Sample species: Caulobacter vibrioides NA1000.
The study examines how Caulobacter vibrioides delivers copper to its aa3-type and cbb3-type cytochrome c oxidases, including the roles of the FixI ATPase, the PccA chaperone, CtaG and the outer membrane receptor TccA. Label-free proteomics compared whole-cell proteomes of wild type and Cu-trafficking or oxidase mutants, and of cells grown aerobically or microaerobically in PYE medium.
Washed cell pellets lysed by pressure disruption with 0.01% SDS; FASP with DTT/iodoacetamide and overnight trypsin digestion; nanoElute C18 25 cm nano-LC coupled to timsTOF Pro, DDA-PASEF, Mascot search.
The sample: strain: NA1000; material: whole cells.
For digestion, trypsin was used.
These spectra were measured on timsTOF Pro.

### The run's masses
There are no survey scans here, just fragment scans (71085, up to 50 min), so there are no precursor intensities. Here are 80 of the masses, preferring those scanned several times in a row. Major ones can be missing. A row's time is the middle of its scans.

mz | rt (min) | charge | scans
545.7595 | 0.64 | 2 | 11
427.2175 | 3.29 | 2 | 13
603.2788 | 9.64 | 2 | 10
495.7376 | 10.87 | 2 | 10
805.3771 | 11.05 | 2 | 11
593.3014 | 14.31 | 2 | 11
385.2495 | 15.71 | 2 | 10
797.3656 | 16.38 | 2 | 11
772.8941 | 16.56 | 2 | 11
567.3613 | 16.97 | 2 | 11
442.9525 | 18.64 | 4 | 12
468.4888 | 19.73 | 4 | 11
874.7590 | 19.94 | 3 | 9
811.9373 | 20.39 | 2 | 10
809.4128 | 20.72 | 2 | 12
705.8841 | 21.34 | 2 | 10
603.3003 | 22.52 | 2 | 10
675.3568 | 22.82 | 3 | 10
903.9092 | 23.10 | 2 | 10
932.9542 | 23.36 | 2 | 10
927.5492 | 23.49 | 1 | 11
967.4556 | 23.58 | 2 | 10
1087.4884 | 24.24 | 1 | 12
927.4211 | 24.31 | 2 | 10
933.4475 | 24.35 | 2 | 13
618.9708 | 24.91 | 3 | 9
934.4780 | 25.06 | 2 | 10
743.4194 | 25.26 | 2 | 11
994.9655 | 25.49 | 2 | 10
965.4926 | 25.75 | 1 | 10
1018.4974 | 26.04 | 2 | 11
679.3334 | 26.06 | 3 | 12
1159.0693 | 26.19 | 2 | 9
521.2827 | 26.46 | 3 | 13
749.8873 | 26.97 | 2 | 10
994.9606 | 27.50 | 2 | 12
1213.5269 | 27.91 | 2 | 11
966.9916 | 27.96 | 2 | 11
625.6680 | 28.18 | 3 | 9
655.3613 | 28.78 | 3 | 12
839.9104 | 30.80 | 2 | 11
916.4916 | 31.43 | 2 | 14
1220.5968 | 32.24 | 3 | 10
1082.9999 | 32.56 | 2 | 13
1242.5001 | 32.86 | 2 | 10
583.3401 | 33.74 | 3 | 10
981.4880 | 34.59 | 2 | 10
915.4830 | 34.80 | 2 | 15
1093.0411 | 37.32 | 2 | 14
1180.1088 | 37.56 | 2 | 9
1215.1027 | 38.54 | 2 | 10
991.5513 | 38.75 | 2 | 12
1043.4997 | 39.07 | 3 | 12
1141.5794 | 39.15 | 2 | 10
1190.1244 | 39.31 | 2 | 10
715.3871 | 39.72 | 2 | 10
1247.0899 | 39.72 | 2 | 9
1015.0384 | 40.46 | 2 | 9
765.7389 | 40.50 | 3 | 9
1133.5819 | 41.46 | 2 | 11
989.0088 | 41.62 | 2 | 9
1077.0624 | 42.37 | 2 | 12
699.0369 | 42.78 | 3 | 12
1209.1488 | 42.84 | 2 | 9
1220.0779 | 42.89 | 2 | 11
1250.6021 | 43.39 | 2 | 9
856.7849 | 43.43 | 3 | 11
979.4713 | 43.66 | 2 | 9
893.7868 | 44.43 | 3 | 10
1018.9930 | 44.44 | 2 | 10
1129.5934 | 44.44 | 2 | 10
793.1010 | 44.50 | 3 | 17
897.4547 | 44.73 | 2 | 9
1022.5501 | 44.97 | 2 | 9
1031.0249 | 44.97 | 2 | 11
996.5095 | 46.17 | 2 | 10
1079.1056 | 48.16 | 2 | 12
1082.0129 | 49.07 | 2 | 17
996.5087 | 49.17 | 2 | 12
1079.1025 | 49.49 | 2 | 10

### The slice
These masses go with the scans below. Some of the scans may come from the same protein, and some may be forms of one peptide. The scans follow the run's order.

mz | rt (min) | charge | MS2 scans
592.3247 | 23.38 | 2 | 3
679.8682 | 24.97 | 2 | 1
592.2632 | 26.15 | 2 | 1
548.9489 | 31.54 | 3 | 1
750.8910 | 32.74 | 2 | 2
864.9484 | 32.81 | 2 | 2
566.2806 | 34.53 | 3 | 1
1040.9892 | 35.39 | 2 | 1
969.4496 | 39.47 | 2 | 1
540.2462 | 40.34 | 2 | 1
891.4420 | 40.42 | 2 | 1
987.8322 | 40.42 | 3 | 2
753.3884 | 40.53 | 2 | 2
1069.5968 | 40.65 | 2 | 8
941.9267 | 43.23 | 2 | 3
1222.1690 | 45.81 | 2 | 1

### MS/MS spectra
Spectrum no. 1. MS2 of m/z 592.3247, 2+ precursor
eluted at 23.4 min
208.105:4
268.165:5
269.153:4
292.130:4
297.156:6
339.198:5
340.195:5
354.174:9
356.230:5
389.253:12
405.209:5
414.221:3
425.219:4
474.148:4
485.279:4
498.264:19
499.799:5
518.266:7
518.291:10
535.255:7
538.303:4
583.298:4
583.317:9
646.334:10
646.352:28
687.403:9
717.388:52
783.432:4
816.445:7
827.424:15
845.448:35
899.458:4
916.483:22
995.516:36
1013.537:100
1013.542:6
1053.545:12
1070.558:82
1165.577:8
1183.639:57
Peak assignments: y3 (389.253), y4 (518.291), y5 (646.352), y6 (717.388), y7 (845.448), y8 (916.483), y9 (1013.537), y10 (1070.558), b3 (268.165), b6 (538.303), y7-18^2 (414.221), y8-17 (899.458), y9-18^2 (498.264), precursor-18^2 (583.317), precursor (1183.639), int(PAQ) (297.156), int(GPAQ) (354.174)
Likeliest peptide: IGPAQAQETIR (0.99)
Protein: Electron transfer flavoprotein subunit beta (CCNA_00764, A0A0H3C4K0)

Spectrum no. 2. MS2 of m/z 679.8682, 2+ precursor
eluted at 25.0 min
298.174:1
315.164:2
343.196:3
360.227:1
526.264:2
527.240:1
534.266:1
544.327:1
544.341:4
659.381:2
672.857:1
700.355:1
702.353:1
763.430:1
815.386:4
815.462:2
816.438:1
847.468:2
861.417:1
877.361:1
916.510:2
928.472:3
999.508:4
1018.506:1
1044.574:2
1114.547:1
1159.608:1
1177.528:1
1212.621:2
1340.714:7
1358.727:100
Peak assignments: y3 (360.227), y5 (544.341), y6 (659.381), y8 (815.462), y9 (916.510), y10 (1044.574), y11 (1159.608), b3 (315.164), b7 (700.355), b8 (815.386), b9 (928.472), b10 (999.508), b12 (1212.621), y3-17 (343.196), b5-18 (526.264), b5-17 (527.240), precursor (1358.727)
Likeliest peptide: KADQTGVDLANVK (0.99)
Protein: Electron transfer flavoprotein subunit beta (CCNA_00764, A0A0H3C4K0)

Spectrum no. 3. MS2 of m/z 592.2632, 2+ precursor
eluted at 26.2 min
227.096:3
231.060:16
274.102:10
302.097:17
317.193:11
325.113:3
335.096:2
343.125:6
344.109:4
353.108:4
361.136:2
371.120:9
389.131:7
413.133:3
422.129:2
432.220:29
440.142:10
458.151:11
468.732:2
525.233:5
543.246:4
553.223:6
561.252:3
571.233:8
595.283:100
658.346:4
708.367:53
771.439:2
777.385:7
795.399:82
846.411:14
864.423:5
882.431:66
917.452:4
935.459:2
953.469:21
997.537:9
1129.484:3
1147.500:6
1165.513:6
Peak assignments: y3 (317.193), y4 (432.220), y5 (595.283), y6 (708.367), y7 (795.399), y8 (882.431), y9 (953.469), b2 (231.060), b3 (302.097), b4 (389.131), y7-18 (777.385), y8-18 (864.423), y9-18 (935.459), b4-18 (371.120), b5-18 (458.151), b6-18 (571.233), a3 (274.102), a4 (361.136)
Likeliest peptide: DDASSLYDAAR (0.99)
Protein: cysteine synthase (CCNA_03740, A0A0H3CE62)

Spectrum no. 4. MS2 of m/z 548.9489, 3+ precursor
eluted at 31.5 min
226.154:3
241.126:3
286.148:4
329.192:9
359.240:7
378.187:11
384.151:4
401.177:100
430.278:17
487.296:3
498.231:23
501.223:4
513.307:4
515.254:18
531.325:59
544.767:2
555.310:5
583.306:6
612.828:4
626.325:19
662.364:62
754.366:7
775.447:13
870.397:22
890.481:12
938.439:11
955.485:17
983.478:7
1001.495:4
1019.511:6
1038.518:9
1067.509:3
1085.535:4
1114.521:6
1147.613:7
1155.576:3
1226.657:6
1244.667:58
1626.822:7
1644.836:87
Peak assignments: y3 (359.240), y4 (430.278), y5 (531.325), y6 (662.364), y7 (775.447), y8 (890.481), y9 (1019.511), y10 (1147.613), y11 (1244.667), b2 (286.148), b3 (401.177), b4 (498.231), b5 (626.325), b6^2 (378.187), b7 (870.397), b8 (983.478), b9 (1114.521), y11-18 (1226.657), b3-17 (384.151), a8 (955.485), precursor (1644.836), int(PK) (226.154), int(PKEDL) (583.306)
Likeliest peptide: REDPKEDLMTAIAR (0.99)
Protein: Cytochrome P450 CypX (CCNA_00995, A0A0H3C733)

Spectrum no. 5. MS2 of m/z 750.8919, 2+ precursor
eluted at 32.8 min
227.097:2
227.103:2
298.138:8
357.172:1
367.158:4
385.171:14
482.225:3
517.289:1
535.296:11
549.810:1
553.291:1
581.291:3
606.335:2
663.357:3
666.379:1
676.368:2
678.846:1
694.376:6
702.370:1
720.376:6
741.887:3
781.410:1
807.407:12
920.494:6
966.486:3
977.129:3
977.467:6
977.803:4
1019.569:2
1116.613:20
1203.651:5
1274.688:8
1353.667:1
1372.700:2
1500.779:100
Peak assignments: y5 (535.296), y6 (606.335), y7 (663.357), y8 (720.376), y9 (807.407), y10 (920.494), y11 (1019.569), y12 (1116.613), y13 (1203.651), y14 (1274.688), y15^2 (702.370), b2 (227.103), b3 (298.138), b4 (385.171), b5 (482.225), b6 (581.291), b7 (694.376), b8 (781.410), b11 (966.486), y12-18^2 (549.810), b4-18 (367.158), b7-18 (676.368), a7 (666.379), precursor-18^2 (741.887), precursor (1500.779)
Likeliest peptide: PEASPVLSGGAPGPHK (0.99)
Protein: cysteine synthase (CCNA_03740, A0A0H3CE62)

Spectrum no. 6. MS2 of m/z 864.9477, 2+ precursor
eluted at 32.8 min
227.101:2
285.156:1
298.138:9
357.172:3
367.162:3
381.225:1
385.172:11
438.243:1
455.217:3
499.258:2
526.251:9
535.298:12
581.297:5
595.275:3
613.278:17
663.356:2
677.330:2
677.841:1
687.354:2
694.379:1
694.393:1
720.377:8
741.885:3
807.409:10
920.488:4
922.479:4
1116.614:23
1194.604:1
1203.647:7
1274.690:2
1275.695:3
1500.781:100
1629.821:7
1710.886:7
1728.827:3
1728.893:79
Compared with scan 5, this peptide measures about 228.11 Da heavier. The peaks in common include scan 5's y5, y7, y8, y9, y10, y12, y13 and y14. Moved by the same mass: that scan's b2 to 455.217 (b4 here), b3 to 526.251 (b5 here), b4 to 613.278 (b6 here), b7 to 922.479 (b9 here), b11 to 1194.604 (b13 here).
Peak assignments: y3 (381.225), y4 (438.243), y5 (535.298), y7 (663.356), y8 (720.377), y9 (807.409), y10 (920.488), y12 (1116.614), y13 (1203.647), y14 (1274.690), y16 (1500.781), y17 (1629.821), b4 (455.217), b5 (526.251), b6 (613.278), b9 (922.479), b13 (1194.604), y16-18^2 (741.885), b6-18 (595.275), precursor (1728.893), int(EP) (227.101), int(PEA) (298.138), int(PEAS) (385.172)
Likeliest peptide: VEPEASPVLSGGAPGPHK (0.99)
Protein: cysteine synthase (CCNA_03740, A0A0H3CE62)

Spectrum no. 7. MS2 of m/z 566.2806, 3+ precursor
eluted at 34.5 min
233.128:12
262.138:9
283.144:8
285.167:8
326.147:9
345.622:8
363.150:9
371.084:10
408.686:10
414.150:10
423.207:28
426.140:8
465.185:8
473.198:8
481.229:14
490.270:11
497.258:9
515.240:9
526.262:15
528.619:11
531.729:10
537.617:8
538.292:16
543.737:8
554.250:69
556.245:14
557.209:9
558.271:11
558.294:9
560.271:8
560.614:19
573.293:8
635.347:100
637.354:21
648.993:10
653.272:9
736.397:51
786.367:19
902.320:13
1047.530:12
Peak assignments: y4 (538.292), y5 (635.347), y6 (736.397), b3 (423.207), b4 (554.250), b7^2 (481.229), precursor-18^3 (560.271), precursor-17^3 (560.614)
Likeliest peptide: REHMPYFTPSYLR (0.90)
Protein: Cytochrome P450 CypX (CCNA_00995, A0A0H3C733)

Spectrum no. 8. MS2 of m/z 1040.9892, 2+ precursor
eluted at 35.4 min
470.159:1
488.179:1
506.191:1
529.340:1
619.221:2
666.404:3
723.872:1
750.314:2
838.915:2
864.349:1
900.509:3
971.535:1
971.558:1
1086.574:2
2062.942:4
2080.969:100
Peak assignments: y4 (529.340), y5 (666.404), y7 (900.509), y8 (971.558), y9 (1086.574), y14^2 (838.915), b5 (506.191), b7 (750.314), b8 (864.349), b5-18 (488.179), b6-18 (619.221), precursor (2080.969)
Likeliest peptide: ASMDTMINMDAPHHLQLR (0.90)
Protein: Cytochrome P450 CypX (CCNA_00995, A0A0H3C733)

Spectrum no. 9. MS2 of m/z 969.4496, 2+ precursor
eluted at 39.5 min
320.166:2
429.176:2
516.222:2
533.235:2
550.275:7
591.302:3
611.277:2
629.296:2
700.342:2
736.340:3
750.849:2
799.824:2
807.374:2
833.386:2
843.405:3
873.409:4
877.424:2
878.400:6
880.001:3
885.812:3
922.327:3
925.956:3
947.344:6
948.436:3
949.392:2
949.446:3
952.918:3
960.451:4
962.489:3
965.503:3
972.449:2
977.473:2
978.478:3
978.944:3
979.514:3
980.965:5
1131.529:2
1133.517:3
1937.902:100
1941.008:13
Peak assignments: y5 (550.275), y7 (736.340), y8 (807.374), y9 (878.400), y10 (977.473), y17^2 (877.424), b5 (533.235), b11 (1131.529), b4-17 (429.176), b6-17 (629.296), precursor-18^2 (960.451), precursor (1937.902)
Likeliest peptide: SPFNSLDEAVAAGEGGFNR (0.90)
Protein: DUF2336 domain-containing protein (CCNA_00997, A0A0H3C584)

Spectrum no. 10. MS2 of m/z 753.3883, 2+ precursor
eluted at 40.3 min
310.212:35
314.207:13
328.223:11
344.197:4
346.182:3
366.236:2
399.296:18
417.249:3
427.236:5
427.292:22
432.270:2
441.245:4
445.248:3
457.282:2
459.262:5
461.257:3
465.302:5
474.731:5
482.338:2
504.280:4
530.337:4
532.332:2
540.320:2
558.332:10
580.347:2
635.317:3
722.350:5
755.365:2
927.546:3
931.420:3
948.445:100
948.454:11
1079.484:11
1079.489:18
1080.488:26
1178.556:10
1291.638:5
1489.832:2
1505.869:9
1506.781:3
Peak assignments: y3 (417.249), y4 (504.280), y5 (635.317), y6 (722.350), y8 (948.445), y8^2 (474.731), y9 (1079.484), y10 (1178.556), y11 (1291.638), b3 (328.223), b4 (427.292), b5 (558.332), y8-17 (931.420), b3-18 (310.212), b5-18 (540.320), a4 (399.296), a5 (530.337), int(TLV) (314.207), int(TLVM) (445.248)
Likeliest peptide: LTLVMPESMSIER (0.99)
Protein: cysteine synthase (CCNA_03740, A0A0H3CE62)

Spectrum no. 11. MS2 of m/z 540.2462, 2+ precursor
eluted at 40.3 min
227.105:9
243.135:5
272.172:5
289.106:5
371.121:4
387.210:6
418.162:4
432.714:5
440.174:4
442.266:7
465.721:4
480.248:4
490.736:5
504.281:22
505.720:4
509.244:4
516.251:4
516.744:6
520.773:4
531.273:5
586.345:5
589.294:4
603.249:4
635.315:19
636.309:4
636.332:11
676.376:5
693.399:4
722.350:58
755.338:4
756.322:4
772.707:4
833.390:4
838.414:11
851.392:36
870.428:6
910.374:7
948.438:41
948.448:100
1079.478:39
Relative to scan 10, the neutral mass is about 426.28 Da lighter. The peaks in common include that scan's y4, y5, y6 and y8.
Peak assignments: y4 (504.281), y5 (635.315), y6 (722.350), y7 (851.392), y8 (948.448), y7-18 (833.390), y8-18^2 (465.721), precursor (1079.478), int(IE) (243.135)
Likeliest peptide: MPESMSIER (0.99)
Protein: cysteine synthase (CCNA_03740, A0A0H3CE62)

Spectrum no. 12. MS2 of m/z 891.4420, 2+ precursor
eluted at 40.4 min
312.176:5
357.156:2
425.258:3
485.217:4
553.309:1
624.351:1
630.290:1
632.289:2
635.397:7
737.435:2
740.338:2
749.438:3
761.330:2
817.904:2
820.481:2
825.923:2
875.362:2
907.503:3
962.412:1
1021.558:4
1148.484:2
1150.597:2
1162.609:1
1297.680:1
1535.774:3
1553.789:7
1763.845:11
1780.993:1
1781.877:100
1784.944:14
Peak assignments: y2 (312.176), y3 (425.258), y5 (635.397), y6 (749.438), y7 (820.481), y8 (907.503), y9 (1021.558), y10 (1150.597), y11 (1297.680), y13 (1553.789), y14^2 (825.923), b3 (357.156), b4 (485.217), b5 (632.289), b6 (761.330), b7 (875.362), b8 (962.412), y13-18 (1535.774), precursor (1781.877), int(PQQFE) (630.290)
Likeliest peptide: MPQQFENSANPLIHR (0.99)
Protein: cysteine synthase (CCNA_03740, A0A0H3CE62)

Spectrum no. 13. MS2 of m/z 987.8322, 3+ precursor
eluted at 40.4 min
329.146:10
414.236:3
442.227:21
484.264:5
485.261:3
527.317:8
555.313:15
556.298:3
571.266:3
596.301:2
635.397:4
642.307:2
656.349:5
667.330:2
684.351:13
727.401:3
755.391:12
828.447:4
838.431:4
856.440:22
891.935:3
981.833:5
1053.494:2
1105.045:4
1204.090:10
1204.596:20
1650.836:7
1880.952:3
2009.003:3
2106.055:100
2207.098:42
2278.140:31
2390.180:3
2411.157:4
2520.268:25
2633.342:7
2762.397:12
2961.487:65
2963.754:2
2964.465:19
Peak assignments: y5 (635.397), y14 (1650.836), y16 (1880.952), y18 (2009.003), y19 (2106.055), y20 (2207.098), y21 (2278.140), y22^2 (1204.090), y23 (2520.268), y24 (2633.342), y25 (2762.397), b3 (329.146), b4 (442.227), b5 (555.313), b6 (684.351), b7 (755.391), b8 (856.440), y22-17 (2390.180), b6-17 (667.330), b8-18 (838.431), a4 (414.236), a5 (527.317), a7 (727.401), a8 (828.447), precursor-18^3 (981.833), precursor (2961.487), int(ELIE) (485.261), y22^2 isotope (1204.596)
Likeliest peptide: AQELIEATPGAVMPQQFENSANPLIHR (0.90)
Protein: cysteine synthase (CCNA_03740, A0A0H3CE62)

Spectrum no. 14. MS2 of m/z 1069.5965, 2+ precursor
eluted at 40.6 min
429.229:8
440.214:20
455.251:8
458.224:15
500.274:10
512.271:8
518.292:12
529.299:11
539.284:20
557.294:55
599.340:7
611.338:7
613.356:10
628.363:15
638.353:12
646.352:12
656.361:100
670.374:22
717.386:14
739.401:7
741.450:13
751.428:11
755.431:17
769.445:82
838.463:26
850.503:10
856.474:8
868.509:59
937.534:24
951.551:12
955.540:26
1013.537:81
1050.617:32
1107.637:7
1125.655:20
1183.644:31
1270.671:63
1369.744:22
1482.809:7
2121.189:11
Compared with scan 1, the neutral mass is about 954.54 Da heavier. Recurring here: scan 1's y4, y5, y6 and y9.
Peak assignments: y4 (518.292), y5 (646.352), y6 (717.386), y9 (1013.537), y11 (1183.644), y12 (1270.671), y13 (1369.744), b5 (458.224), b6 (557.294), b7 (656.361), b8 (769.445), b9 (868.509), b10 (955.540), b12 (1125.655), b5-18 (440.214), b6-18 (539.284), b7-18 (638.353), b8-18 (751.428), b9-18 (850.503), b10-18 (937.534), b11-18 (1050.617), b12-18 (1107.637), a6 (529.299), a7 (628.363), a8 (741.450)
Likeliest peptide: GVATEVVIVSIGPAQAQETIR (0.99)
Protein: Electron transfer flavoprotein subunit beta (CCNA_00764, A0A0H3C4K0)

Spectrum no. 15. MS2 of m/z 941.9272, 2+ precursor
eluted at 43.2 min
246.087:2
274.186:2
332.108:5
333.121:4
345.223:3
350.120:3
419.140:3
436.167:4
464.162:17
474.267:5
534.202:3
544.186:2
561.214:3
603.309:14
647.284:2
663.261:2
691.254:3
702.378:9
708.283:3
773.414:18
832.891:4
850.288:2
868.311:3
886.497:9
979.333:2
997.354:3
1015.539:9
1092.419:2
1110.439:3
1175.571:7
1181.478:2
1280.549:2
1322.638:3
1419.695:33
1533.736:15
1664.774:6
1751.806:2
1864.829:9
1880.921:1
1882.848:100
Peak assignments: y2 (274.186), y3 (345.223), y4 (474.267), y5 (603.309), y6 (702.378), y7 (773.414), y8 (886.497), y9 (1015.539), y10 (1175.571), y11 (1322.638), y12 (1419.695), y13 (1533.736), y14 (1664.774), y14^2 (832.891), y15 (1751.806), b3 (350.120), b4 (464.162), b5 (561.214), b6 (708.283), b7 (868.311), b8 (997.354), b9 (1110.439), b10 (1181.478), b11 (1280.549), b3-18 (332.108), b5-17 (544.186), b6-17 (691.254), a4 (436.167), precursor (1882.848), int(SMN) (333.121), int(PFC[Carbamidomethyl]E) (534.202), int(PFC[Carbamidomethyl]EI) (647.284)
Likeliest peptide: MSMNPFC[Carbamidomethyl]EIAVEEAVR (0.99)
Protein: Electron transfer flavoprotein subunit beta (CCNA_00764, A0A0H3C4K0)

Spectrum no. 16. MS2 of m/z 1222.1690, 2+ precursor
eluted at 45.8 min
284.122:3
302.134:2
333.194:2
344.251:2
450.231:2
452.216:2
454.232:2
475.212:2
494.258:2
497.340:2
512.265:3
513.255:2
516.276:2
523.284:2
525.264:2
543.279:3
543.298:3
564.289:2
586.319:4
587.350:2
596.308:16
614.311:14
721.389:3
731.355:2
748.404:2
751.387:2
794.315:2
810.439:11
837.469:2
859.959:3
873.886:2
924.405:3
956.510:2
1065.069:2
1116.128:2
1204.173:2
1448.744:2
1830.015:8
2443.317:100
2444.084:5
Peak assignments: y5 (587.350), y19 (1830.015), y22^2 (1065.069), b7 (614.311), b9 (810.439), b7-18 (596.308), a7 (586.319), precursor (2443.317), int(ATE-18) (284.122), int(ATE) (302.134)
Likeliest peptide: AAATEGLPVGISSGAALTAAFDLALR (0.60); or anything else (0.40)
Protein: cysteine synthase (CCNA_03740, A0A0H3CE62), if the peptide is right

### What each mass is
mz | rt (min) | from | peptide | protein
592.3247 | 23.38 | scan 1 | IGPAQAQETIR | Electron transfer flavoprotein subunit beta (A0A0H3C4K0)
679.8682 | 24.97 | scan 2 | KADQTGVDLANVK | Electron transfer flavoprotein subunit beta (A0A0H3C4K0)
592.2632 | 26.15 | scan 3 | DDASSLYDAAR | cysteine synthase (A0A0H3CE62)
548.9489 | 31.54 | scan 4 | REDPKEDLMTAIAR | Cytochrome P450 CypX (A0A0H3C733)
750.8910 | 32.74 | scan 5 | PEASPVLSGGAPGPHK | cysteine synthase (A0A0H3CE62)
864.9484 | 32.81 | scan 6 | VEPEASPVLSGGAPGPHK | cysteine synthase (A0A0H3CE62)
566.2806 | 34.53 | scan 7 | REHMPYFTPSYLR | Cytochrome P450 CypX (A0A0H3C733)
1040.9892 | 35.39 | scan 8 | ASMDTMINMDAPHHLQLR | Cytochrome P450 CypX (A0A0H3C733)
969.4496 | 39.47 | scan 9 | SPFNSLDEAVAAGEGGFNR | DUF2336 domain-containing protein (A0A0H3C584)
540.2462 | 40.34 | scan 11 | MPESMSIER | cysteine synthase (A0A0H3CE62)
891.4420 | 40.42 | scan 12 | MPQQFENSANPLIHR | cysteine synthase (A0A0H3CE62)
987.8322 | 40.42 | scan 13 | AQELIEATPGAVMPQQFENSANPLIHR | cysteine synthase (A0A0H3CE62)
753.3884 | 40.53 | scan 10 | LTLVMPESMSIER | cysteine synthase (A0A0H3CE62)
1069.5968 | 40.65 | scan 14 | GVATEVVIVSIGPAQAQETIR | Electron transfer flavoprotein subunit beta (A0A0H3C4K0)
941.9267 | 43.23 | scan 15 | MSMNPFC[Carbamidomethyl]EIAVEEAVR | Electron transfer flavoprotein subunit beta (A0A0H3C4K0)
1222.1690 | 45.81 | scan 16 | AAATEGLPVGISSGAALTAAFDLALR (uncertain) | cysteine synthase (A0A0H3CE62), if the peptide is right

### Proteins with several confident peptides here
- Scans 1, 2, 14 and 15: 4 peptides of Electron transfer flavoprotein subunit beta (CCNA_00764, A0A0H3C4K0). These scans cover residues 20-48 and 53-73 of its 248 residues.
- Scans 3, 5, 6, 10, 11, 12 and 13: 7 peptides of cysteine synthase (CCNA_03740, A0A0H3CE62). These scans cover residues 2-12, 110-122, 149-175 and 222-239 of its 328 residues. Scan 16 may belong here too.
- Scans 4, 7 and 8: 3 peptides of Cytochrome P450 CypX (CCNA_00995, A0A0H3C733). These scans cover residues 108-138 and 248-261 of its 444 residues.